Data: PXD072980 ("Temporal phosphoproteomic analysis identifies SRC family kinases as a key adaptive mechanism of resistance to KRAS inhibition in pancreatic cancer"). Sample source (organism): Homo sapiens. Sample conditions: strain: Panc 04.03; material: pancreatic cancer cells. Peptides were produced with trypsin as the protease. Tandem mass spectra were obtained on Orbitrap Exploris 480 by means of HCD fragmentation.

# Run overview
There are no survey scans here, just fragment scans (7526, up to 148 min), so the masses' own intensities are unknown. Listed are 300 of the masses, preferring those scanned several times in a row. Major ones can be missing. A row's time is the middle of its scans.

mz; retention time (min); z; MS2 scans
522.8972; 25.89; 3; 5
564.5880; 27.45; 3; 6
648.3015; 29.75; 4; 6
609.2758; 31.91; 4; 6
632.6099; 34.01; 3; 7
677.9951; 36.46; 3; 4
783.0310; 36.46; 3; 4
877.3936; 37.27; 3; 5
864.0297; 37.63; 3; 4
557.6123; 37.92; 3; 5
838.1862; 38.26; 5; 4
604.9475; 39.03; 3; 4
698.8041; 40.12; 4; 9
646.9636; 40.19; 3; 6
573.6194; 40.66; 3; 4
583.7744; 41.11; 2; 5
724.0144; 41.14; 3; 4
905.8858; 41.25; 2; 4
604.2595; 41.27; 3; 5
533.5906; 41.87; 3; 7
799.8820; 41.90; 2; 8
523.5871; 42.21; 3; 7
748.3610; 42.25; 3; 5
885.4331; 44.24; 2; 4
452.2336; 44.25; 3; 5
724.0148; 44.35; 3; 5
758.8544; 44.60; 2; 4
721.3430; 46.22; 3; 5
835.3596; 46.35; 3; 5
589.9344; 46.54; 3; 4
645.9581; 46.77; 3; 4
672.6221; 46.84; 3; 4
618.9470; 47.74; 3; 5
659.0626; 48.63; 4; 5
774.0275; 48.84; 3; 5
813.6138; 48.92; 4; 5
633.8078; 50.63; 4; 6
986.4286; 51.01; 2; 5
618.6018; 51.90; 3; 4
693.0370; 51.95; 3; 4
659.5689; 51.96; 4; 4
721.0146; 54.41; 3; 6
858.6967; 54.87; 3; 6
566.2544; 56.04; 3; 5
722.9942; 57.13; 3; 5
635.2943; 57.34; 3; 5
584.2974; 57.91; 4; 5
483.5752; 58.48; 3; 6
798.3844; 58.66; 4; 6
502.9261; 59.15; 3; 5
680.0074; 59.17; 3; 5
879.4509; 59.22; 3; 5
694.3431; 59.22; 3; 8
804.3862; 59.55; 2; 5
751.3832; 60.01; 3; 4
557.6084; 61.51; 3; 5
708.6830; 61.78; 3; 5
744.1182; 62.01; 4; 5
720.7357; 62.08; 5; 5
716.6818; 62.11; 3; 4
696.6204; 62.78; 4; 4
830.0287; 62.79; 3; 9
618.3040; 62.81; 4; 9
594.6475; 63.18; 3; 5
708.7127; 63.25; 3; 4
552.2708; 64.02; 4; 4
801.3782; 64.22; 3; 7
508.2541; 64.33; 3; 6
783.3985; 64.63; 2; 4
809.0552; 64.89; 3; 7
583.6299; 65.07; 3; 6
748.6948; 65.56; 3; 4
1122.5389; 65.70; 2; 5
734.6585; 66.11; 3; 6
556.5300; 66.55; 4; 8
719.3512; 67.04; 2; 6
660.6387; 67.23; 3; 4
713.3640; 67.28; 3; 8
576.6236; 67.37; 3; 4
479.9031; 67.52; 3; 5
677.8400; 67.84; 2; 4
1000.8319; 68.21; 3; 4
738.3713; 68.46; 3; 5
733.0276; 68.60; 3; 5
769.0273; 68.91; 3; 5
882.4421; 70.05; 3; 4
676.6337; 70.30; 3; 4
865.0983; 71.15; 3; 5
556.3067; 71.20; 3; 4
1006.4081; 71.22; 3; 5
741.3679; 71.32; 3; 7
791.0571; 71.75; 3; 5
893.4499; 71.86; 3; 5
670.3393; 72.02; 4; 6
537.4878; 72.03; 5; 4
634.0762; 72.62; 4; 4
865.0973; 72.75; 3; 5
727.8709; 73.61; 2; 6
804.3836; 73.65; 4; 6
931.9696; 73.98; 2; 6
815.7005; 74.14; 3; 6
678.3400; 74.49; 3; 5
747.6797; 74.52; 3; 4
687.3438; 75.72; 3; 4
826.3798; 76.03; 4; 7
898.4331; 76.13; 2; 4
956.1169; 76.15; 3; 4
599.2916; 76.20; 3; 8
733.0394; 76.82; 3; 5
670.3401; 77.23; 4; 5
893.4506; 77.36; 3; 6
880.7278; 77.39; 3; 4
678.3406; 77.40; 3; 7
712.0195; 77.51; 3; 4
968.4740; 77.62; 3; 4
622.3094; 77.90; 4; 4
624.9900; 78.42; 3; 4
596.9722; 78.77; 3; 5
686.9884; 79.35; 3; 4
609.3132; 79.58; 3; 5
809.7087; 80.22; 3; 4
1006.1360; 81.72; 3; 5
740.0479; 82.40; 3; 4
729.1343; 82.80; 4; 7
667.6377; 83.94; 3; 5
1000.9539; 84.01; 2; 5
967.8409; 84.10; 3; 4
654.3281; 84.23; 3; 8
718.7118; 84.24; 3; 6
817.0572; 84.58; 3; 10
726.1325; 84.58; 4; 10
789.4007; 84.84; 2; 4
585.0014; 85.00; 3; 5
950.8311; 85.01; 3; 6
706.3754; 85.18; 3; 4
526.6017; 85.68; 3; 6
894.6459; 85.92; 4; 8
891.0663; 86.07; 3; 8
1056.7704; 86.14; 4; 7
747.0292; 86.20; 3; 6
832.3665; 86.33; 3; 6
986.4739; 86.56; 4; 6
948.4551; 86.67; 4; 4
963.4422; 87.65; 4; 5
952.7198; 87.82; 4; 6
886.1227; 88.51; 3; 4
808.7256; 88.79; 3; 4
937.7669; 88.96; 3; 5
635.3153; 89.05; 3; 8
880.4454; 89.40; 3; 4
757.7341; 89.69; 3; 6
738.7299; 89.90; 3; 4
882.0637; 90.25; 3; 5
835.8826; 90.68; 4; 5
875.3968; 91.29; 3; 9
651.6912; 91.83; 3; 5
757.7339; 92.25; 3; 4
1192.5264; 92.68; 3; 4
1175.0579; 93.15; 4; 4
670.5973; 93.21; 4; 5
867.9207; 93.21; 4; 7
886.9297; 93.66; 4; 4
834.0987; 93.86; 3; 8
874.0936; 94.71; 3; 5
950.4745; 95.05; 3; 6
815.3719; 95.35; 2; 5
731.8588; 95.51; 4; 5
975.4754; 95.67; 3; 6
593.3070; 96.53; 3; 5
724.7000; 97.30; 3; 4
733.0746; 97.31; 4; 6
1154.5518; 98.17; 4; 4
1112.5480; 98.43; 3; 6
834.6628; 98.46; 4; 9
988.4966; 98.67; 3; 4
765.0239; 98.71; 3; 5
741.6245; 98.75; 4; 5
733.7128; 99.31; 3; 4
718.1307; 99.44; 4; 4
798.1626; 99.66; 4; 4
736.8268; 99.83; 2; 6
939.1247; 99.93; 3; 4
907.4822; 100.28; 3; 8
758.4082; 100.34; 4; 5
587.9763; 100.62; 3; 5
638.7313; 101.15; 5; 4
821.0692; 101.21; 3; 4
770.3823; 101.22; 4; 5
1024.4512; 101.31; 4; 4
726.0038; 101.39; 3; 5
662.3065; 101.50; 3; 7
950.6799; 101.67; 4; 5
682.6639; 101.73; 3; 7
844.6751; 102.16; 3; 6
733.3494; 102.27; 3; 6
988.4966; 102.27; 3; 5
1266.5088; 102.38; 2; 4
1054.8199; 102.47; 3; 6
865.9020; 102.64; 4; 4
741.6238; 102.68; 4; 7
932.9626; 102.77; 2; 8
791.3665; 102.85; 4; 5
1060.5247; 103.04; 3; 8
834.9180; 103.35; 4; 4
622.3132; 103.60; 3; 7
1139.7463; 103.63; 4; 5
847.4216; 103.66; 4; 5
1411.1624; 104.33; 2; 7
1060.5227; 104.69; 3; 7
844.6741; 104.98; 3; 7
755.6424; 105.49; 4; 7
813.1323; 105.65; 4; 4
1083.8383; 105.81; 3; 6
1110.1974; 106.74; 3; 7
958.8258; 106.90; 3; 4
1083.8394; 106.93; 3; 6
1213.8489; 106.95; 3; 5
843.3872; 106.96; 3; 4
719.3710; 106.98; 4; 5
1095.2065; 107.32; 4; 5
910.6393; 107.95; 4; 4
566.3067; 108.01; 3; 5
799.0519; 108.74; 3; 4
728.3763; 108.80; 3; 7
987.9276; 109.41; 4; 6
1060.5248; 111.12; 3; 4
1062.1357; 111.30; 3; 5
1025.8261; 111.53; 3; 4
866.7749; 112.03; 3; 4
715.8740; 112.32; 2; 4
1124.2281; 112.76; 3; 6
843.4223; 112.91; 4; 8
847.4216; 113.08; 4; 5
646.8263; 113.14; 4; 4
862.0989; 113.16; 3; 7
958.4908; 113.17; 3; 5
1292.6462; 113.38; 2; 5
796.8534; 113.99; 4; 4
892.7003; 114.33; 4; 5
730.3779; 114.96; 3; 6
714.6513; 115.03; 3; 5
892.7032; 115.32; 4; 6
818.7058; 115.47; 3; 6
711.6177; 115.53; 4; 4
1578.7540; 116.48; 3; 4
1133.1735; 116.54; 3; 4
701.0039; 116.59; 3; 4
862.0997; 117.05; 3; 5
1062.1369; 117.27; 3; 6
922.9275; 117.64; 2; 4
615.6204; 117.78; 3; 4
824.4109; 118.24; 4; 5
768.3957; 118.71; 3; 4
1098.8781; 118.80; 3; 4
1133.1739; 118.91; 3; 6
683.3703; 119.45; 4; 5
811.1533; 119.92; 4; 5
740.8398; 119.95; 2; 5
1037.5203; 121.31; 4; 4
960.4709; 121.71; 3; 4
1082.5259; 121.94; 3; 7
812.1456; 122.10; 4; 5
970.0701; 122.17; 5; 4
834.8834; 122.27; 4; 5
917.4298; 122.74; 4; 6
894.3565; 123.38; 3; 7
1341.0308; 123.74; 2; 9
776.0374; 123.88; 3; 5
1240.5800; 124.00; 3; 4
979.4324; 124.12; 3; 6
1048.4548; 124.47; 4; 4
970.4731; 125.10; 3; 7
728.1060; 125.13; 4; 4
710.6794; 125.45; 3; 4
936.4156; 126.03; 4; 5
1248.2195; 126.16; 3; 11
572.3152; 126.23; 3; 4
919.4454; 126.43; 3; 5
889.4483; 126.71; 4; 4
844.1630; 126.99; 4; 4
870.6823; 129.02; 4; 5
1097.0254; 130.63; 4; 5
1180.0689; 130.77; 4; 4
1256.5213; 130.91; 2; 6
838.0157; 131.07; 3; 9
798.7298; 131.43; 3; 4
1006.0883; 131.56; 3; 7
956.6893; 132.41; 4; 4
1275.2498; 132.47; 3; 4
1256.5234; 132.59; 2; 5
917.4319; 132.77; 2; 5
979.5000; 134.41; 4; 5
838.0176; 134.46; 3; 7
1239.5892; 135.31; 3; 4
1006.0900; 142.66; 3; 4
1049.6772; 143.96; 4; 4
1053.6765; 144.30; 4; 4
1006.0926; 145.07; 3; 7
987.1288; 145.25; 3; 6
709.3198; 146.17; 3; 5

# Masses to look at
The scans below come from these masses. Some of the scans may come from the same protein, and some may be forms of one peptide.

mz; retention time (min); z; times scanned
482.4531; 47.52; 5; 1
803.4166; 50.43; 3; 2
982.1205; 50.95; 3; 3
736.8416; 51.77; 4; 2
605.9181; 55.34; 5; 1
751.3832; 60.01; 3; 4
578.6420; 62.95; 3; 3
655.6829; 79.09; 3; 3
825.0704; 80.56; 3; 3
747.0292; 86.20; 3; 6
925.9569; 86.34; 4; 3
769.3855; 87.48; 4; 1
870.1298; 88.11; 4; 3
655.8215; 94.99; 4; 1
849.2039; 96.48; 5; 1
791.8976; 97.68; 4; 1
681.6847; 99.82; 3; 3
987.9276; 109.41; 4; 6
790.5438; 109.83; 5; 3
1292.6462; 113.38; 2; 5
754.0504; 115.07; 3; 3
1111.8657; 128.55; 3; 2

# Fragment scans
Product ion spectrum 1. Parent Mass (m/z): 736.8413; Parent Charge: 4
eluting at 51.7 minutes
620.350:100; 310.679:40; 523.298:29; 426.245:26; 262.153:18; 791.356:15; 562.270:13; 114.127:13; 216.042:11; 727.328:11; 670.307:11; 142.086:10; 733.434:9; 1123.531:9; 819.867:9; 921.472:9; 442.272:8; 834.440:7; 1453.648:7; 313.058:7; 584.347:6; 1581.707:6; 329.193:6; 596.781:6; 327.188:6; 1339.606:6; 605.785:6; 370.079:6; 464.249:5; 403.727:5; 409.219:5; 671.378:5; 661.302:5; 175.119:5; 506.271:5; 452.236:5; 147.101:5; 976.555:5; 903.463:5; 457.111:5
Fragment annotation:
ion	m/z
y1 +R	175.12
y3 +PG	329.19
y4 +P	426.25
y5 +P	523.30
y5(2+)	262.15
y6 +P	620.35
y6(2+)	310.68
y7 +I	733.43
y10 +SGV	976.56
b1 +[+304.2071]-H	442.27
b3 +AA	584.35
b4 +S	671.38
b5 +Y	834.44
b6 +S	921.47
b8 +SD	1123.53
b8(2+)	562.27
b9(2+) +S	605.79
b10 +E	1339.61
b10(2+)	670.31
b11 +N	1453.65
b11(2+)	727.33
b12 +Q	1581.71
b12(2+)	791.36
b13(2+) +G	819.87
y4-NH3	409.22
y5-NH3	506.27
b4-H2O(2+)	327.19
b6-H2O	903.46
b6-H2O(2+)	452.24
b9-H2O(2+)	596.78
b10-H2O(2+)	661.30
imm Y(ph)	216.04
What it could be:
1. [+304.2071]-HAASYSSDSENQGSY[+79.9663]SGVIPPPPGR	moderate, 75%
2. [+304.2071]-HAASYSSDSENQGS[+79.9663]YSGVIPPPPGR	very low, 20%
Source protein: RalBP1-associated Eps domain-containing protein 1 (REPS1, Q96D71)

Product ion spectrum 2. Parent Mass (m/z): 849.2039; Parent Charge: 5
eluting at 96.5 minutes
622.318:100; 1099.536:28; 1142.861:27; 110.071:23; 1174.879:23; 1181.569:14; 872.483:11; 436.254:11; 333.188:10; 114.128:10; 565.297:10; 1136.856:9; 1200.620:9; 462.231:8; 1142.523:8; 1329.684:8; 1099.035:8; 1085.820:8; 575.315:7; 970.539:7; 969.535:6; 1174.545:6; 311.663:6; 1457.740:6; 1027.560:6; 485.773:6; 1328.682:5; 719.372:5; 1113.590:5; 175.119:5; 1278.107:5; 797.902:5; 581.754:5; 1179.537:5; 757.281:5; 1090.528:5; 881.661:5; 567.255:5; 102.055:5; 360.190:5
Fragment annotation:
ion	m/z
y1 +R	175.12
y3 +AS	333.19
b1 +[+304.2071]-M	436.25
b2 +E	565.30
b3 +G	622.32
imm E	102.06
What it could be:
1. [+304.2071]-MEGM[+15.9949]TNGVAVGQQPSTGLSDISAQVQQY[+79.9663]QQFLDASR	low, 50%
Source protein: MHC class II regulatory factor RFX1 (RFX1, P22670), if the peptide is right

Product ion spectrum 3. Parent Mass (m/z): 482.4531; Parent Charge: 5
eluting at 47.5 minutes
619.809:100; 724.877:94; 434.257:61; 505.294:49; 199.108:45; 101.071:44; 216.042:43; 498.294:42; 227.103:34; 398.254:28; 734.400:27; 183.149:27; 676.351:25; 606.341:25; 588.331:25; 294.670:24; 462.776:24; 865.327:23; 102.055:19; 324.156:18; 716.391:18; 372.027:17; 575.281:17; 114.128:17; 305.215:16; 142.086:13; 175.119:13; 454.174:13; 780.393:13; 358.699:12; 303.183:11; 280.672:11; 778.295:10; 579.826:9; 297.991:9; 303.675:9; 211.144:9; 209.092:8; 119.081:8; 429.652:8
Fragment annotation:
ion	m/z
y1 +R	175.12
y4(2+) +STK[+304.2071]	398.25
y5(2+) +E	462.78
y6(2+) +A	498.29
y7(2+) +Y[+79.9663]	619.81
y8(2+) +I	676.35
y9(2+) +P	724.88
b1 +[+304.2071]-E	434.26
b2 +A	505.29
b3 +T	606.34
b4 +Q	734.40
y10-H2O(2+)	780.39
b3-H2O	588.33
b4-H2O	716.39
internal PI-CO	183.15
internal PE-CO	199.11
internal PE-H2O	209.09
internal PI	211.14
internal PE	227.10
internal PEP	324.16
internal PIY[+79.9663]	454.17
imm Q	101.07
imm E	102.06
imm Y(ph)	216.04
cleaved tag	305.22
What it could be:
1. [+304.2071]-EATQPEPIY[+79.9663]AESTK[+304.2071]R	very high, 99%
Source protein: Inactive tyrosine-protein kinase PRAG1 (PRAG1, Q86YV5)

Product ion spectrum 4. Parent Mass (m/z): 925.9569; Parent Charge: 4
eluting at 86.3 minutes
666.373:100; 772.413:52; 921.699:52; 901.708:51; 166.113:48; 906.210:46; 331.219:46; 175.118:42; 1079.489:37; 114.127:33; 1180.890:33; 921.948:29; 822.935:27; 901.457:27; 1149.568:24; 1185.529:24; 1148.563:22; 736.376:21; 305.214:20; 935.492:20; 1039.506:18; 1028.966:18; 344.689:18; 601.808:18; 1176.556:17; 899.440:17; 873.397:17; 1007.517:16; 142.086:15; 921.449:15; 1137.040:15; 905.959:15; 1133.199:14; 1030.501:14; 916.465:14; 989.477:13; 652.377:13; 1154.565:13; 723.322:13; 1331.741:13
Fragment annotation:
ion	m/z
y1 +R	175.12
y2 +R	331.22
y2(2+)	166.11
y5(2+) +LED	344.69
y10(2+)	601.81
y11(2+) +Y[+79.9663]	723.32
y17(2+)	1028.97
y18(2+) +T	1079.49
y20(2+) +PD	1185.53
b4	736.38
b5 +Y	899.44
b6 +K[+304.2071]	1331.74
b6(2+)	666.37
b8(2+) +PD	772.41
b9(2+) +T	822.94
b11(2+) +PQ	935.49
b13(2+) +SG	1007.52
prec-H3PO4(4+)	901.46
prec-H2O(4+)	921.45
prec-NH3(4+)	921.70
cleaved tag	305.21
prec-H3PO4(4+) iso1	901.71
prec-NH3(4+) iso1	921.95
What it could be:
1. [+304.2071]-SQSEYK[+304.2071]PDTPQSGLEY[+79.9663]SGIQELEDRR	high, 90%
Source protein: Serine/threonine-protein kinase N2 (PKN2, Q16513)

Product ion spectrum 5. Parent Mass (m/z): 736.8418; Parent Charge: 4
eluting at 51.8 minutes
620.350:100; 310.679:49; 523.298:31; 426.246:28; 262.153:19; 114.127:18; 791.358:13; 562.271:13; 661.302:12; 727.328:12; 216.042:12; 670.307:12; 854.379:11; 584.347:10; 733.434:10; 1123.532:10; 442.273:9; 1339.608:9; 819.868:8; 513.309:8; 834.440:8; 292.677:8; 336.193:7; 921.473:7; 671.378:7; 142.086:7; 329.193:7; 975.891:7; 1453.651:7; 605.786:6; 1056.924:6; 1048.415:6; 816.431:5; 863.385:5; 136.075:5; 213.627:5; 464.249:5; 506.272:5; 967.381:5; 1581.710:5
Fragment annotation:
ion	m/z
y3 +PGR	329.19
y4 +P	426.25
y4(2+)	213.63
y5 +P	523.30
y5(2+)	262.15
y6 +P	620.35
y6(2+)	310.68
y7 +I	733.43
b1 +[+304.2071]-H	442.27
b2 +A	513.31
b3 +A	584.35
b3(2+)	292.68
b4 +S	671.38
b4(2+)	336.19
b5 +Y	834.44
b6 +S	921.47
b8 +SD	1123.53
b8(2+)	562.27
b9(2+) +S	605.79
b10 +E	1339.61
b10(2+)	670.31
b11 +N	1453.65
b11(2+)	727.33
b12 +Q	1581.71
b12(2+)	791.36
b13(2+) +G	819.87
b14(2+) +S	863.39
b17(2+) +Y[+79.9663]SG	1056.92
y5-NH3	506.27
b5-H2O	816.43
b10-H2O(2+)	661.30
b14-H2O(2+)	854.38
b15-H2O(2+)	975.89
b17-NH3(2+)	1048.42
imm Y	136.08
imm Y(ph)	216.04
What it could be:
1. [+304.2071]-HAASYSSDSENQGSY[+79.9663]SGVIPPPPGR	moderate, 80%
2. [+304.2071]-HAASYSSDSENQGSYS[+79.9663]GVIPPPPGR	very low, 15%
3. [+304.2071]-HAASYSSDSENQGS[+79.9663]YSGVIPPPPGR	very low, 5%
Source protein: RalBP1-associated Eps domain-containing protein 1 (REPS1, Q96D71)

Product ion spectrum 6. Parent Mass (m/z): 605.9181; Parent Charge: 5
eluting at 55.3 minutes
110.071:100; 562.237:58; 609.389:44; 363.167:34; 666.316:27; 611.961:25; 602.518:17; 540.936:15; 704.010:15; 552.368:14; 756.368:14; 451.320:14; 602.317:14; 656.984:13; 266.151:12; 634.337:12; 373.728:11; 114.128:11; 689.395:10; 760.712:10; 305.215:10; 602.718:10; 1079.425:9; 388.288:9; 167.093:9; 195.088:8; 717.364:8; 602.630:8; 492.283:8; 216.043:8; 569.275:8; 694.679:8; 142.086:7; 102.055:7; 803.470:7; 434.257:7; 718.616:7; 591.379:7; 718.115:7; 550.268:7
Fragment annotation:
ion	m/z
y1 +K[+304.2071]	451.32
y2 +T	552.37
y3 +G	609.39
y4(2+) +H	373.73
y5 +G	803.47
y10(2+)	689.40
b1 +[+304.2071]-E	434.26
b3 +AE	634.34
b6 +Y[+79.9663]SD	1079.43
b7(2+) +K[+304.2071]	756.37
b8(3+) +H	550.27
b9(3+) +G	569.28
b10(3+) +Q	611.96
b11(3+) +Y	666.32
b12(3+) +L	704.01
b14(3+) +IG	760.71
y3-H2O	591.38
prec-H2O(5+)	602.32
prec-NH3(5+)	602.52
internal HG-CO	167.09
internal HG	195.09
imm E	102.06
imm H	110.07
imm Y(ph)	216.04
cleaved tag	305.22
prec-NH3(5+) iso1	602.72
What it could be:
1. [+304.2071]-EAEY[+79.9663]SDK[+304.2071]HGQYLIGHGTK[+304.2071]	very high, 98%
Source protein: Ephrin type-B receptor 4 (EPHB4, P54760)

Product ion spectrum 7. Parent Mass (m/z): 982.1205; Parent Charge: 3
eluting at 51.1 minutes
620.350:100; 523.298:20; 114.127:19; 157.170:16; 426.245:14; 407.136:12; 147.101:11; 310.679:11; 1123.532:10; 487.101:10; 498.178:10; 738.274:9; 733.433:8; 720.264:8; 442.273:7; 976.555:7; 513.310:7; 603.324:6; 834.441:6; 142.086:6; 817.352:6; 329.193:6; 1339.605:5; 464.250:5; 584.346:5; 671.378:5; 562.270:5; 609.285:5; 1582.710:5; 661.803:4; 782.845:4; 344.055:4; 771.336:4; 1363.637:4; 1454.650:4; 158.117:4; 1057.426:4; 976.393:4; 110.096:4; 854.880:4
Fragment annotation:
ion	m/z
y3 +PGR	329.19
y4 +P	426.25
y5 +P	523.30
y6 +P	620.35
y6(2+)	310.68
y7 +I	733.43
y10 +SGV	976.56
y13 +GSY[+79.9663]	1363.64
b1 +[+304.2071]-H	442.27
b2 +A	513.31
b3 +A	584.35
b4 +S	671.38
b5 +Y	834.44
b8 +SSD	1123.53
b8(2+)	562.27
b10 +SE	1339.61
y6-NH3	603.32
b12-NH3(2+)	782.85
b15-NH3(2+)	976.39
What it could be:
1. [+304.2071]-HAASYSSDSENQGSY[+79.9663]SGVIPPPPGR	high, 95%
Source protein: RalBP1-associated Eps domain-containing protein 1 (REPS1, Q96D71)

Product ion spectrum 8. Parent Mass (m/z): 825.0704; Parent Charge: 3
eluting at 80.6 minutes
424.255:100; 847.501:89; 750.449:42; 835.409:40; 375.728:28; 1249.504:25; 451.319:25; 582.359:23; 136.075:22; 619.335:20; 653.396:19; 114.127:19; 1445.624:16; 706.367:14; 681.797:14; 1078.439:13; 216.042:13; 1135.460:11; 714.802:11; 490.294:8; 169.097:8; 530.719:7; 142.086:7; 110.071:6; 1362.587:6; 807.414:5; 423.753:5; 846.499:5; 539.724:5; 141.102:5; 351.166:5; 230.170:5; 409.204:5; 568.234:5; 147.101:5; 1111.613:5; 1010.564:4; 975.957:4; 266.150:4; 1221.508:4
Fragment annotation:
ion	m/z
y1 +K[+304.2071]	451.32
y2 +M	582.36
y3 +A	653.40
y4 +P	750.45
y4(2+)	375.73
y5 +P	847.50
y5(2+)	424.26
y6 +Y	1010.56
y7 +T	1111.61
b2 +[+304.2071]-GQ	490.29
b3 +E	619.34
b4 +S	706.37
b5 +E	835.41
b6 +Y[+79.9663]	1078.44
b7 +G	1135.46
b8 +N	1249.50
b9 +I	1362.59
b10-H2O	1445.62
a5	807.41
a8	1221.51
internal PA-CO	141.10
internal PA	169.10
internal PPA	266.15
imm Y	136.08
imm Y(ph)	216.04
What it could be:
1. [+304.2071]-GQESEY[+79.9663]GNITYPPAMK[+304.2071]	very high, 99%
Source protein: Tyrosine-protein phosphatase non-receptor type 6 (PTPN6, P29350)

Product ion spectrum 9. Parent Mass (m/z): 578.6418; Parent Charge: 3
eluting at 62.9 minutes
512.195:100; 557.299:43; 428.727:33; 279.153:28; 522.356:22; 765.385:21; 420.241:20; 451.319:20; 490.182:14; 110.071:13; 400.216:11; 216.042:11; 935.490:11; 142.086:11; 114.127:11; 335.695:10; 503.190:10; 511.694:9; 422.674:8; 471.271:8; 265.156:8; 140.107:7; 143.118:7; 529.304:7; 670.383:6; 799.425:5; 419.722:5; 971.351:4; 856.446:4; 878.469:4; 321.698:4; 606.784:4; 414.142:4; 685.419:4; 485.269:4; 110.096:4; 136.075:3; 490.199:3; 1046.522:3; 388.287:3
Fragment annotation:
ion	m/z
y1 +K[+304.2071]	451.32
y2 +A	522.36
y3 +Y[+79.9663]	765.39
y4 +L	878.47
y5 +G	935.49
b1 +[+304.2071]-D	420.24
b2 +H	557.30
b2(2+)	279.15
b3 +L	670.38
b3(2+)	335.70
b4 +E	799.43
b4(2+)	400.22
b5 +G	856.45
b5(2+)	428.73
b6(2+) +L	485.27
b7(2+) +Y[+79.9663]	606.78
y6-H2O	1046.52
b5-H2O(2+)	419.72
a2	529.30
internal GLY[+79.9663]	414.14
imm H	110.07
imm Y	136.08
imm Y(ph)	216.04
What it could be:
1. [+304.2071]-DHLEGLY[+79.9663]AK[+304.2071]	very high, 99%
Source protein: Partitioning defective 3 homolog B (PARD3B, Q8TEW8)

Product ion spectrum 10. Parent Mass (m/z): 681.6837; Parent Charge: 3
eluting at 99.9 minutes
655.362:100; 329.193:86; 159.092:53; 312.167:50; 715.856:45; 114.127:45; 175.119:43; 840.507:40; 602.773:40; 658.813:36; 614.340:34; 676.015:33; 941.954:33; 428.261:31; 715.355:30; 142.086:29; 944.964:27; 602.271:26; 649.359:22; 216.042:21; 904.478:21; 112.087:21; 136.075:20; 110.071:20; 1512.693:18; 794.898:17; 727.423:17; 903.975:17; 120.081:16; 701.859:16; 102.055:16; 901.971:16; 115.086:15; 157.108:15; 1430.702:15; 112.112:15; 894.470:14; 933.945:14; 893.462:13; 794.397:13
Fragment annotation:
ion	m/z
y1 +R	175.12
y3 +PG	329.19
y4 +V	428.26
y5 +W	614.34
y6 +L	727.42
y7 +L	840.51
b7(2+)	602.27
b8(2+) +L	658.81
b9(2+) +L	715.36
y1-H2O	157.11
y3-NH3	312.17
prec-NH3(3+)	676.02
imm E	102.06
imm R-NH3	112.09
imm Y	136.08
imm W	159.09
imm Y(ph)	216.04
b9(2+) iso1	715.86
What it could be:
1. [+304.2071]-ARPSEY[+79.9663]DLLWVPGR	high, 90%
Source protein: Partitioning defective 3 homolog B (PARD3B, Q8TEW8)

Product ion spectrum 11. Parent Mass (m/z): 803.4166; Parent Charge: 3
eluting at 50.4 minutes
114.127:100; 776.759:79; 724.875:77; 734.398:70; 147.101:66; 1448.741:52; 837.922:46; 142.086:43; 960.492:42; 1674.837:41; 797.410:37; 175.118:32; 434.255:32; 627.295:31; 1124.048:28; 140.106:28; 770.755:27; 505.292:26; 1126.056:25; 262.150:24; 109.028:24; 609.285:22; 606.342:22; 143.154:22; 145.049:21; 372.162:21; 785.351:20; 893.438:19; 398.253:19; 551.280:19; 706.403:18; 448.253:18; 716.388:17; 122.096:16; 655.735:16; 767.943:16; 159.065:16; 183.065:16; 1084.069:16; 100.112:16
The same neutral mass as scan 3, in a different charge state, but 3 min later. Recurring here: scan 3's b1, b2, b3, b4, y1, y4(2+) and y9(2+).
Fragment annotation:
ion	m/z
y1 +R	175.12
y4(2+) +STK[+304.2071]	398.25
y9	1448.74
y9(2+)	724.88
y11 +PE	1674.84
y11(2+)	837.92
b1 +[+304.2071]-E	434.26
b2 +A	505.29
b3 +T	606.34
b4 +Q	734.40
b6 +PE	960.49
y12-NH3(2+)	893.44
b4-H2O	716.39
a4	706.40
prec-H3PO4(3+)	770.76
prec-H2O(3+)	797.41
What it could be:
1. [+304.2071]-EATQPEPIY[+79.9663]AESTK[+304.2071]R	very high, 99%
Source protein: Inactive tyrosine-protein kinase PRAG1 (PRAG1, Q86YV5)

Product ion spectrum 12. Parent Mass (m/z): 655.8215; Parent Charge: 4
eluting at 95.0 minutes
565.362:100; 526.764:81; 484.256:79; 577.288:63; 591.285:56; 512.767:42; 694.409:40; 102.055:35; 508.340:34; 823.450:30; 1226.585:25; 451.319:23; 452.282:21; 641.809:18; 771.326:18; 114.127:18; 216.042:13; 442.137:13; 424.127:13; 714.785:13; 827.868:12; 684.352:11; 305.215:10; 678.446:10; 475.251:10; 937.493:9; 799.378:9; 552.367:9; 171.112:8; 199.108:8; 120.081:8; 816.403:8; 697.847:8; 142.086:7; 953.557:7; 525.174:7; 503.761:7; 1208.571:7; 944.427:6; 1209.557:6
Fragment annotation:
ion	m/z
y1 +K[+304.2071]	451.32
y2 +G	508.34
y4 +LG	678.45
y7 +TSS	953.56
y10(2+) +PTY[+79.9663]	697.85
b1 +[+304.2071]-F	452.28
b2 +L	565.36
b3 +E	694.41
b4 +E	823.45
b5 +N	937.49
b8 +SSD	1226.59
b8-H2O	1208.57
b8-NH3	1209.56
internal PTY[+79.9663]-H2O	424.13
internal PTY[+79.9663]	442.14
imm E	102.06
imm F	120.08
imm Y(ph)	216.04
cleaved tag	305.22
What it could be:
1. [+304.2071]-FLEENSSDPTY[+79.9663]TSSLGGK[+304.2071]	high, 85%
2. [+304.2071]-FLEENSSDPT[+79.9663]YTSSLGGK[+304.2071]	very low, 10%
Source protein: Ephrin type-B receptor 4 (EPHB4, P54760)

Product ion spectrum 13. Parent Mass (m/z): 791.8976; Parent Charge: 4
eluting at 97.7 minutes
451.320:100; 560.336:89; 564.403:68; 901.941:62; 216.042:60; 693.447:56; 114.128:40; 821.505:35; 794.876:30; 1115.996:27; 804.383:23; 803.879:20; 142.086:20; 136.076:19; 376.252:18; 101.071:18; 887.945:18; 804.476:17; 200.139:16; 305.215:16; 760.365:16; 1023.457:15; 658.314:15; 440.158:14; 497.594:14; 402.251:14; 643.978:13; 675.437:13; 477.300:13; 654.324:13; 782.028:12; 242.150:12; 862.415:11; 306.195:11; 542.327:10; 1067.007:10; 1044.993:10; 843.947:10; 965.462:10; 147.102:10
Fragment annotation:
ion	m/z
y1 +K[+304.2071]	451.32
y2 +L	564.40
y3 +E	693.45
y4 +Q	821.51
y7(2+) +ANL	560.34
b1 +[+304.2071]-A	376.25
b2 +T	477.30
b3 +T[+79.9663]	658.31
b9(2+)	654.32
b11(2+) +PD	760.37
b12(2+) +S	803.88
b14(2+) +PV	901.94
b15(2+) +Y[+79.9663]	1023.46
b17(2+) +AN	1116.00
y3-H2O	675.44
y4-NH3	804.48
y4-H2O(2+)	402.25
b12-H2O(2+)	794.88
b17-H3PO4(2+)	1067.01
internal LQ	242.15
internal PVY[+79.9663]	440.16
imm Q	101.07
imm Y	136.08
imm Y(ph)	216.04
cleaved tag	305.22
b12(2+) iso1	804.38
What it could be:
1. [+304.2071]-ATT[+79.9663]PPNQGRPDSPVY[+79.9663]ANLQELK[+304.2071]	high, 90%
2. [+304.2071]-ATT[+79.9663]PPNQGRPDS[+79.9663]PVYANLQELK[+304.2071]	very low, 10%
Source protein: Rho GTPase-activating protein 12 (ARHGAP12, Q8IWW6)

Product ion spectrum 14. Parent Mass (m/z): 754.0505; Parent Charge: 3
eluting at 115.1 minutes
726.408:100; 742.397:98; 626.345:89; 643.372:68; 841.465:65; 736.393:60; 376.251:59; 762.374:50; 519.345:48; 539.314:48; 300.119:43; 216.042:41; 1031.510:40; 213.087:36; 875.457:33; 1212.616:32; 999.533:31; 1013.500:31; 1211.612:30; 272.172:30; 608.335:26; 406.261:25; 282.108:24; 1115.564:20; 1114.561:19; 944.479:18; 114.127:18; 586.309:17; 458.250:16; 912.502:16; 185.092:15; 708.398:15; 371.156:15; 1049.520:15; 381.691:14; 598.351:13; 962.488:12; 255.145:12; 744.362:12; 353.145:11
Fragment annotation:
ion	m/z
y2 +PR	272.17
y3 +W	458.25
y4 +Q	586.31
y6 +GV	742.40
y7 +V	841.47
y8 +A	912.50
y9 +S	999.53
y10 +D	1114.56
y11 +P	1211.61
b1 +[+304.2071]-T	406.26
b2 +I	519.35
b3 +Y[+79.9663]	762.37
b4 +L	875.46
b5 +S	962.49
b6 +S	1049.52
y2-NH3	255.15
b3-H2O	744.36
b5-H2O	944.48
b6-H2O	1031.51
internal SP	185.09
internal PD	213.09
internal SPD-H2O	282.11
internal SPD	300.12
internal PDSA	371.16
imm Y(ph)	216.04
y10 iso1	1115.56
y11 iso1	1212.62
What it could be:
1. [+304.2071]-TIY[+79.9663]LSSPDSAVGVQWPR	very high, 99%
Source protein: Inactive tyrosine-protein kinase PRAG1 (PRAG1, Q86YV5)

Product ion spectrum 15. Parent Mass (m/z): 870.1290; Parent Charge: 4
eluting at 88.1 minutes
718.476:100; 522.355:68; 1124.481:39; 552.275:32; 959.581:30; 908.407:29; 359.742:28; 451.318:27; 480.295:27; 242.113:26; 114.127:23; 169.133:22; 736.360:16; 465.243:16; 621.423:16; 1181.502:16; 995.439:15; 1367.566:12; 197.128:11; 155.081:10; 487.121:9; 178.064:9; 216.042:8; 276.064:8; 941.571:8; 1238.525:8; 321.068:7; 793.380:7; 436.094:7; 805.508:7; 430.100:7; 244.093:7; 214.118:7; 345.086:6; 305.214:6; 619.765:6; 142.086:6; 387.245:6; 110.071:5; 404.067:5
Fragment annotation:
ion	m/z
y1 +K[+304.2071]	451.32
y2 +A	522.36
y3 +V	621.42
y4 +P	718.48
y4(2+)	359.74
y5 +S	805.51
y7 +PG	959.58
y7(2+)	480.30
b1 +[+304.2071]-C[+57.0215]	465.24
b2 +S	552.28
b4 +PS	736.36
b5 +G	793.38
b6 +D	908.41
b7 +S	995.44
b8 +E	1124.48
b9 +G	1181.50
b10 +G	1238.53
b11 +E	1367.57
y7-H2O	941.57
internal PG	155.08
internal PV-CO	169.13
internal PV	197.13
internal PSG	242.11
internal EGG	244.09
internal DC[+57.0215]	276.06
internal C[+57.0215]C[+57.0215]	321.07
internal Y[+79.9663]C[+57.0215]	404.07
internal GEY[+79.9663]	430.10
internal DC[+57.0215]C[+57.0215]	436.09
internal GGEY[+79.9663]	487.12
imm Y(ph)	216.04
cleaved tag	305.21
What it could be:
1. [+304.2071]-C[+57.0215]SPSGDSEGGEY[+79.9663]C[+57.0215]SILDC[+57.0215]C[+57.0215]PGSPVAK[+304.2071]	low, 55%
2. [+304.2071]-C[+57.0215]SPSGDSEGGEYC[+57.0215]S[+79.9663]ILDC[+57.0215]C[+57.0215]PGSPVAK[+304.2071]	low, 45%
Source protein: Inactive tyrosine-protein kinase PRAG1 (PRAG1, Q86YV5)

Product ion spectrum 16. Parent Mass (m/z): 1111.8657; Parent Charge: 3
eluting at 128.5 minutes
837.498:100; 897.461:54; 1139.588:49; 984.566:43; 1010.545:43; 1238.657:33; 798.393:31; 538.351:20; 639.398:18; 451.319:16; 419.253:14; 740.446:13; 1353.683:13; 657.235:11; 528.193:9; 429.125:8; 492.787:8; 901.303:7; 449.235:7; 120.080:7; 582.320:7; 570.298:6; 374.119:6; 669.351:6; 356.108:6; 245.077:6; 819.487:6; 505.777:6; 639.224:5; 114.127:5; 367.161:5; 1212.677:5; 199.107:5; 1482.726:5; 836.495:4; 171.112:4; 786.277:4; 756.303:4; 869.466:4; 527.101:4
Fragment annotation:
ion	m/z
y1 +K[+304.2071]	451.32
y2 +S	538.35
y3 +T	639.40
y4 +T	740.45
y5 +P	837.50
y6 +F	984.57
y6(2+)	492.79
y8 +DI	1212.68
b1 +[+304.2071]-N	419.25
b2 +Y	582.32
b3 +S	669.35
b4 +E	798.39
b5 +V	897.46
b6 +I	1010.55
b7 +E	1139.59
b8 +V	1238.66
b9 +D	1353.68
b10 +E	1482.73
y5-H2O	819.49
a5	869.47
internal PT-CO	171.11
internal PT	199.11
internal DE	245.08
internal EED-H2O	356.11
internal EED	374.12
internal DES[+79.9663]D	527.10
imm F	120.08
What it could be:
1. [+304.2071]-NYSEVIEVDES[+79.9663]DVEEDIFPTTSK[+304.2071]	very high, 99%
Source protein: Double-strand break repair protein MRE11 (MRE11, P49959)

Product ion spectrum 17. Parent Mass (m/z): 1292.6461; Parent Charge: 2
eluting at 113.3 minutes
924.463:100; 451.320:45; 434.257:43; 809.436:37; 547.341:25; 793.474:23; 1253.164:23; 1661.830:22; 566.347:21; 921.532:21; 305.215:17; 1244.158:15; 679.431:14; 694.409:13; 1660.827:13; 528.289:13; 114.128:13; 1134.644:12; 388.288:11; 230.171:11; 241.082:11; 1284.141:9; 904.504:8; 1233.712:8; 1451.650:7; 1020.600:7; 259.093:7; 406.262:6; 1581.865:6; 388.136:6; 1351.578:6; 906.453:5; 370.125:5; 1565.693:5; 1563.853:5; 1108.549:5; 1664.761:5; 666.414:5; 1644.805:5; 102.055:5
Fragment annotation:
ion	m/z
y1 +K[+304.2071]	451.32
y2 +D	566.35
y3 +L	679.43
y4 +N	793.47
y5 +Q	921.53
y6 +V	1020.60
y7 +N	1134.64
y8 +V	1233.71
y11 +PSY[+79.9663]	1660.83
b1 +[+304.2071]-E	434.26
b2 +L	547.34
b3 +F	694.41
b4 +D	809.44
b5 +D	924.46
b7 +PS	1108.55
b8 +Y[+79.9663]	1351.58
y5-NH3	904.50
b5-H2O	906.45
a1	406.26
a3	666.41
prec-NH3(2+)	1284.14
imm E	102.06
cleaved tag	305.22
y11 iso1	1661.83
What it could be:
1. [+304.2071]-ELFDDPSY[+79.9663]VNVQNLDK[+304.2071]	very high, 99%
Source protein: SHC-transforming protein 1 (SHC1, P29353)

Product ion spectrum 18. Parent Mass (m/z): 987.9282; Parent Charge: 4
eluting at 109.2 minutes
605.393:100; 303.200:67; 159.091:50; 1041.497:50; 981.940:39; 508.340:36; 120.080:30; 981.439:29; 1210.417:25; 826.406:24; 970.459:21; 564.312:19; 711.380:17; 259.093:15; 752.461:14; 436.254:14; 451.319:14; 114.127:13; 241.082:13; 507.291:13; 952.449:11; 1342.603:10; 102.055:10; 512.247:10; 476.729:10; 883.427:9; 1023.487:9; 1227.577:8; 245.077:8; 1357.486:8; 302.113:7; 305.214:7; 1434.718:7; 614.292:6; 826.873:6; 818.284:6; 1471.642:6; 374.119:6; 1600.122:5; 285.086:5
Fragment annotation:
ion	m/z
y1 +K[+304.2071]	451.32
y2 +G	508.34
y3 +P	605.39
y3(2+)	303.20
y4 +F	752.46
y10(2+)	826.87
y13(2+) +PPD	981.44
b1 +[+304.2071]-M	436.25
b2 +A	507.29
b3 +G	564.31
b4 +F	711.38
b5 +D	826.41
b6 +G	883.43
b7 +S	970.46
b8 +A	1041.50
b9 +W	1227.58
b10 +D	1342.60
b11 +E	1471.64
b7-H2O	952.45
b8-H2O	1023.49
internal EE-H2O	241.08
internal DE	245.08
internal EE	259.09
internal WD	302.11
internal DEE	374.12
imm E	102.06
imm F	120.08
imm W	159.09
cleaved tag	305.21
y13(2+) iso1	981.94
What it could be:
1. [+304.2071]-MAGFDGSAWDEEEEEPPDHQYY[+79.9663]NDFPGK[+304.2071]	low, 55%
2. [+304.2071]-MAGFDGSAWDEEEEEPPDHQY[+79.9663]YNDFPGK[+304.2071]	low, 45%
Source protein: SHC-transforming protein 1 (SHC1, P29353)

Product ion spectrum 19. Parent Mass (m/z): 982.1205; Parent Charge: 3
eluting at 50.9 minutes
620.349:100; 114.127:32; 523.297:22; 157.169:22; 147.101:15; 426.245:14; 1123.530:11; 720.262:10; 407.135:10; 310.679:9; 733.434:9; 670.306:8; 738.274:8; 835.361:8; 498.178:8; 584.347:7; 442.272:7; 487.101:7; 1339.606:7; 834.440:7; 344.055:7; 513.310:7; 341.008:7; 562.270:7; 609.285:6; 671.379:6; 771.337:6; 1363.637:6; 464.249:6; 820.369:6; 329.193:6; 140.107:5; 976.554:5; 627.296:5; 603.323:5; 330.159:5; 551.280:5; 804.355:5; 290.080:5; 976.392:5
The same precursor as scan 7 and at about the same time. Recurring here: that scan's y3, y4, y5, y6, y6(2+), y7, y10 and y13.
Fragment annotation:
ion	m/z
y3 +PGR	329.19
y4 +P	426.25
y5 +P	523.30
y6 +P	620.35
y6(2+)	310.68
y7 +I	733.43
y10 +SGV	976.55
y13 +GSY[+79.9663]	1363.64
b1 +[+304.2071]-H	442.27
b2 +A	513.31
b3 +A	584.35
b4 +S	671.38
b5 +Y	834.44
b8 +SSD	1123.53
b8(2+)	562.27
b10 +SE	1339.61
b10(2+)	670.31
y6-NH3	603.32
b15-NH3(2+)	976.39
What it could be:
1. [+304.2071]-HAASYSSDSENQGSY[+79.9663]SGVIPPPPGR	high, 95%
Source protein: RalBP1-associated Eps domain-containing protein 1 (REPS1, Q96D71)

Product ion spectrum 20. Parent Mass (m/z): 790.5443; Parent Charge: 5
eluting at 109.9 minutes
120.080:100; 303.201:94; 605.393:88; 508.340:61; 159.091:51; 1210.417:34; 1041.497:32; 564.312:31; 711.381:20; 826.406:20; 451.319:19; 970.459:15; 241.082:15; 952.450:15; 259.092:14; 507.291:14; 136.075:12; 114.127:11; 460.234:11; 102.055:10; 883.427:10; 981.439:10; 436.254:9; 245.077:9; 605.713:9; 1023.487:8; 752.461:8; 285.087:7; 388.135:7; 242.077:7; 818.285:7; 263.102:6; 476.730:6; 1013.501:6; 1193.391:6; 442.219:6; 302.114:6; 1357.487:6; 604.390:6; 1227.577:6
Fragment annotation:
ion	m/z
y1 +K[+304.2071]	451.32
y2 +G	508.34
y3 +P	605.39
y3(2+)	303.20
y4 +F	752.46
y13(2+)	981.44
b1 +[+304.2071]-M	436.25
b2 +A	507.29
b3 +G	564.31
b4 +F	711.38
b5 +D	826.41
b6 +G	883.43
b7 +S	970.46
b8 +A	1041.50
b9 +W	1227.58
b7-H2O	952.45
b8-H2O	1023.49
a8	1013.50
internal EE-H2O	241.08
internal DE	245.08
internal EE	259.09
internal FD	263.10
internal WD	302.11
internal EEE	388.14
imm E	102.06
imm F	120.08
imm Y	136.08
imm W	159.09
What it could be:
1. [+304.2071]-MAGFDGSAWDEEEEEPPDHQYY[+79.9663]NDFPGK[+304.2071]	low, 55%
2. [+304.2071]-MAGFDGSAWDEEEEEPPDHQY[+79.9663]YNDFPGK[+304.2071]	low, 45%
Source protein: SHC-transforming protein 1 (SHC1, P29353)

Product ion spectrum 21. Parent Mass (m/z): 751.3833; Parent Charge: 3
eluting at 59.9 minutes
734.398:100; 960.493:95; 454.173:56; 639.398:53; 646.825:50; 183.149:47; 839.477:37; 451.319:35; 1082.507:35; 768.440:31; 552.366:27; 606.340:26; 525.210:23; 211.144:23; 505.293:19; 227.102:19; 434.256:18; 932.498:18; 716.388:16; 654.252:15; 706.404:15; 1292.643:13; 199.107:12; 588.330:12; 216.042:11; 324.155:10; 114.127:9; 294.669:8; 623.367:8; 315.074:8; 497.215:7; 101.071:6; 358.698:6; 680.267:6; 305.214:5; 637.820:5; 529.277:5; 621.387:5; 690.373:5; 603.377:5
Compared with scan 11, this peptide measures about 156.10 Da lighter. The peaks in common include scan 11's b1, b2, b3, b4 and b6. Shifted by that mass, divided by the ion's charge: that scan's y9 to 1292.64 (y8 here), y9(2+) to 646.83 (y8(2+) here).
Fragment annotation:
ion	m/z
y1 +K[+304.2071]	451.32
y2 +T	552.37
y3 +S	639.40
y4 +E	768.44
y5 +A	839.48
y6 +Y[+79.9663]	1082.51
y8 +PI	1292.64
y8(2+)	646.83
b1 +[+304.2071]-E	434.26
b2 +A	505.29
b3 +T	606.34
b4 +Q	734.40
b6 +PE	960.49
y3-H2O	621.39
y8-H2O(2+)	637.82
b3-H2O	588.33
b4-H2O	716.39
a4	706.40
a6	932.50
internal PI-CO	183.15
internal PE-CO	199.11
internal PI	211.14
internal PE	227.10
internal Y[+79.9663]A	315.07
internal PEP	324.16
internal PIY[+79.9663]	454.17
internal PIY[+79.9663]A	525.21
internal PIY[+79.9663]AE	654.25
internal PEPIY[+79.9663]	680.27
imm Q	101.07
imm Y(ph)	216.04
cleaved tag	305.21
What it could be:
1. [+304.2071]-EATQPEPIY[+79.9663]AESTK[+304.2071]	very high, 99%
Source protein: Inactive tyrosine-protein kinase PRAG1 (PRAG1, Q86YV5)

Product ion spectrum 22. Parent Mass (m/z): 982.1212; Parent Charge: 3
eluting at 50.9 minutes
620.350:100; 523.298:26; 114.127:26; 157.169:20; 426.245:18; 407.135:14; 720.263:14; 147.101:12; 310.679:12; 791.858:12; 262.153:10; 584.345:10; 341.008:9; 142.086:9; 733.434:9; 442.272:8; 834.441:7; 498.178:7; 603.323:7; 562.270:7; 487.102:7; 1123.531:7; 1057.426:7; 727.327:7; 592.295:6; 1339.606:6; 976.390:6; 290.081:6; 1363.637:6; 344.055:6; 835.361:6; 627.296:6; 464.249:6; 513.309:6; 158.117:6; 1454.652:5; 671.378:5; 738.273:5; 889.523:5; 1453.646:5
The same precursor as scan 7 and at about the same time. The peaks in common include that scan's b8(2+), b10, y4, y5, y6, y6(2+), y7 and y13.
Fragment annotation:
ion	m/z
y4	426.25
y5 +P	523.30
y5(2+)	262.15
y6 +P	620.35
y6(2+)	310.68
y7 +I	733.43
y9 +GV	889.52
y13	1363.64
b1 +[+304.2071]-H	442.27
b2 +A	513.31
b3 +A	584.35
b4 +S	671.38
b5 +Y	834.44
b8 +SSD	1123.53
b8(2+)	562.27
b10 +SE	1339.61
b11 +N	1453.65
b11(2+)	727.33
y6-NH3	603.32
b15-NH3(2+)	976.39
b11 iso1	1454.65
What it could be:
1. [+304.2071]-HAASYSSDSENQGSY[+79.9663]SGVIPPPPGR	high, 85%
2. [+304.2071]-HAASYSSDSENQGSYS[+79.9663]GVIPPPPGR	very low, 10%
3. [+304.2071]-HAASYSSDSENQGS[+79.9663]YSGVIPPPPGR	very low, 5%
Source protein: RalBP1-associated Eps domain-containing protein 1 (REPS1, Q96D71)

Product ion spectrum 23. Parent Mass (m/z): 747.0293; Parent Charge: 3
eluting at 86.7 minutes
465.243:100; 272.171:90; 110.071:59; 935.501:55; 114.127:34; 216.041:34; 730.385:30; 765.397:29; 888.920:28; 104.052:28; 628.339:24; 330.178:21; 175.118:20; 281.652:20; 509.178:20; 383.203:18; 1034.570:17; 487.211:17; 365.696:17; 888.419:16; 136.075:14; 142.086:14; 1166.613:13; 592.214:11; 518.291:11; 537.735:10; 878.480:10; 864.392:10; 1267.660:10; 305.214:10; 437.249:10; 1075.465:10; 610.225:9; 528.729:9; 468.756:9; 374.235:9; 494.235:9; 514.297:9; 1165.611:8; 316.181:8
Fragment annotation:
ion	m/z
y1 +R	175.12
y2 +P	272.17
y4 +LE	514.30
y5 +N	628.34
y6 +H	765.40
y6(2+)	383.20
y7 +L	878.48
y8 +G	935.50
y9 +V	1034.57
y10 +M	1165.61
b1 +[+304.2071]-C[+57.0215]	465.24
b4 +PPA	730.39
a1	437.25
internal HNLE	494.24
internal PPAY[+79.9663]	509.18
internal PPAY[+79.9663]T	610.23
imm M	104.05
imm H	110.07
imm Y	136.08
imm Y(ph)	216.04
cleaved tag	305.21
What it could be:
1. [+304.2071]-C[+57.0215]PPAY[+79.9663]TMVGLHNLEPR	very high, 98%
Source protein: Inactive tyrosine-protein kinase PRAG1 (PRAG1, Q86YV5)

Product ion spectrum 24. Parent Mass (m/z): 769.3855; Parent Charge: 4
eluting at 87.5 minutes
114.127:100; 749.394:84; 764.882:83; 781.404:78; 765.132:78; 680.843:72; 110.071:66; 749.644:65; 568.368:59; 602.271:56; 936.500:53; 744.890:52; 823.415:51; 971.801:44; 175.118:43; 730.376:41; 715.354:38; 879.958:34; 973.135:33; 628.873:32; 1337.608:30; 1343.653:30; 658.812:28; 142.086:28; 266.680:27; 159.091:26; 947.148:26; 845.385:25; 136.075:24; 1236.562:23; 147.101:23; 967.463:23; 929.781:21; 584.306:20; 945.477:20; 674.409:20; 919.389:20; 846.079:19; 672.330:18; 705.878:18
Against scan 10, this peptide measures about 1031.48 Da heavier. The peaks in common include scan 10's b7(2+), b8(2+), b9(2+) and y1.
Fragment annotation:
ion	m/z
y1 +R	175.12
y7	781.40
y13(2+)	680.84
y14(2+) +V	730.38
y15(2+) +W	823.42
y16(2+) +L	879.96
y17(2+) +L	936.50
b2(2+) +[+304.2071]-AR	266.68
b7(2+)	602.27
b8(2+) +L	658.81
b9(2+) +L	715.35
b20(3+)	846.08
b22(3+) +HN	929.78
y13-NH3	1343.65
y13-NH3(2+)	672.33
prec-H3PO4(4+)	744.89
prec-H2O(4+)	764.88
prec-NH3(4+)	765.13
imm H	110.07
imm Y	136.08
imm W	159.09
What it could be:
1. [+304.2071]-ARPSEY[+79.9663]DLLWVPGRGPDGNAHNLR	high, 90%
Source protein: Partitioning defective 3 homolog B (PARD3B, Q8TEW8)

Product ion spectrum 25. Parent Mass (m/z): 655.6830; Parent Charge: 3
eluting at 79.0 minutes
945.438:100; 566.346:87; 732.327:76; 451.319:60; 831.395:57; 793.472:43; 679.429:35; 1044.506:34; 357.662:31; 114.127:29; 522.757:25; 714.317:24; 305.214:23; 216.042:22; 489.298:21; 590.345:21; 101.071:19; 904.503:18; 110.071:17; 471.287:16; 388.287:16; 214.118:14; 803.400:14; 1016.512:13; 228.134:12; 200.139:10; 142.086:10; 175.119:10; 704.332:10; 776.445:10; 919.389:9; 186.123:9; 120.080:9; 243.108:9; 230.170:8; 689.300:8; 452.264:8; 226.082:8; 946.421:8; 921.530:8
Compared with scan 17, the neutral mass is about 619.25 Da lighter. Shared peaks include scan 17's y1, y2, y3, y4 and y5. Shifted by that mass: scan 17's b7 to 489.30 (b2 here), b8 to 732.33 (b3 here).
Fragment annotation:
ion	m/z
y1 +K[+304.2071]	451.32
y2 +D	566.35
y3 +L	679.43
y4 +N	793.47
y5 +Q	921.53
b2 +[+304.2071]-PS	489.30
b3 +Y[+79.9663]	732.33
b4 +V	831.40
b5 +N	945.44
b6 +V	1044.51
y4-NH3	776.45
y5-NH3	904.50
y5-H2O(2+)	452.26
b2-H2O	471.29
b3-H2O	714.32
a3	704.33
a4	803.40
a6	1016.51
internal VN-CO	186.12
internal VQ-CO	200.14
internal VN	214.12
internal VQ	228.13
internal QN	243.11
imm Q	101.07
imm Y(ph)	216.04
cleaved tag	305.21
What it could be:
1. [+304.2071]-PSY[+79.9663]VNVQNLDK[+304.2071]	very high, 99%
Source protein: SHC-transforming protein 1 (SHC1, P29353)

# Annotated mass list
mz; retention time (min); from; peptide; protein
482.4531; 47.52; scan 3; [+304.2071]-EATQPEPIY[+79.9663]AESTK[+304.2071]R; PRAG1
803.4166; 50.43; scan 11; [+304.2071]-EATQPEPIY[+79.9663]AESTK[+304.2071]R; PRAG1
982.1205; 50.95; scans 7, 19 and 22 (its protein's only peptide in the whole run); [+304.2071]-HAASYSSDSENQGSY[+79.9663]SGVIPPPPGR; REPS1 (rests on one peptide)
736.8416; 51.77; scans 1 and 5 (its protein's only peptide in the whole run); [+304.2071]-HAASYSSDSENQGSY[+79.9663]SGVIPPPPGR (site uncertain); REPS1 (rests on one peptide)
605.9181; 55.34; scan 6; [+304.2071]-EAEY[+79.9663]SDK[+304.2071]HGQYLIGHGTK[+304.2071]; EPHB4
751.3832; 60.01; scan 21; [+304.2071]-EATQPEPIY[+79.9663]AESTK[+304.2071]; PRAG1
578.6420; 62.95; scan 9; [+304.2071]-DHLEGLY[+79.9663]AK[+304.2071]; PARD3B
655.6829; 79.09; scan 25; [+304.2071]-PSY[+79.9663]VNVQNLDK[+304.2071]; SHC1
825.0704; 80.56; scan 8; [+304.2071]-GQESEY[+79.9663]GNITYPPAMK[+304.2071]; PTPN6
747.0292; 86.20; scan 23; [+304.2071]-C[+57.0215]PPAY[+79.9663]TMVGLHNLEPR; PRAG1
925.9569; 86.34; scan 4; [+304.2071]-SQSEYK[+304.2071]PDTPQSGLEY[+79.9663]SGIQELEDRR; PKN2
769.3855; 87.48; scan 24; [+304.2071]-ARPSEY[+79.9663]DLLWVPGRGPDGNAHNLR; PARD3B
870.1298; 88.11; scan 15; [+304.2071]-C[+57.0215]SPSGDSEGGEY[+79.9663]C[+57.0215]SILDC[+57.0215]C[+57.0215]PGSPVAK[+304.2071] (site uncertain); PRAG1
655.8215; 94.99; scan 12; [+304.2071]-FLEENSSDPTY[+79.9663]TSSLGGK[+304.2071] (site uncertain); EPHB4
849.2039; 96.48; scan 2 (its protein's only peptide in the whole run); [+304.2071]-MEGM[+15.9949]TNGVAVGQQPSTGLSDISAQVQQY[+79.9663]QQFLDASR (only a guess); RFX1, if the peptide is right (rests on one peptide)
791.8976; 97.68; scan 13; [+304.2071]-ATT[+79.9663]PPNQGRPDSPVY[+79.9663]ANLQELK[+304.2071] (site uncertain); ARHGAP12
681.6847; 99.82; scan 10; [+304.2071]-ARPSEY[+79.9663]DLLWVPGR; PARD3B
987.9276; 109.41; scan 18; [+304.2071]-MAGFDGSAWDEEEEEPPDHQYY[+79.9663]NDFPGK[+304.2071] (site uncertain); SHC1
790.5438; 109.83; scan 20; [+304.2071]-MAGFDGSAWDEEEEEPPDHQYY[+79.9663]NDFPGK[+304.2071] (site uncertain); SHC1
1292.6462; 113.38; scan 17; [+304.2071]-ELFDDPSY[+79.9663]VNVQNLDK[+304.2071]; SHC1
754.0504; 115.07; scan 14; [+304.2071]-TIY[+79.9663]LSSPDSAVGVQWPR; PRAG1
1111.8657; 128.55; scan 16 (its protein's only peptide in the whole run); [+304.2071]-NYSEVIEVDES[+79.9663]DVEEDIFPTTSK[+304.2071]; MRE11 (rests on one peptide)

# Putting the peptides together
- Scans 3, 11, 14, 15, 21 and 23: 5 peptides of Inactive tyrosine-protein kinase PRAG1 (PRAG1, Q86YV5). These scans cover residues 155-170, 242-267, 405-419 and 487-503 of its 1406 residues.
- Scans 6 and 12: 2 peptides of Ephrin type-B receptor 4 (EPHB4, P54760). These scans cover residues 571-588 and 764-781 of its 987 residues.
- Scans 9, 10 and 24: 3 peptides of Partitioning defective 3 homolog B (PARD3B, Q8TEW8). These scans cover residues 994-1002 and 1051-1074 of its 1205 residues.
- Scans 17, 18, 20 and 25: 3 peptides of SHC-transforming protein 1 (SHC1, P29353). These scans cover residues 329-356 and 420-435 of its 583 residues.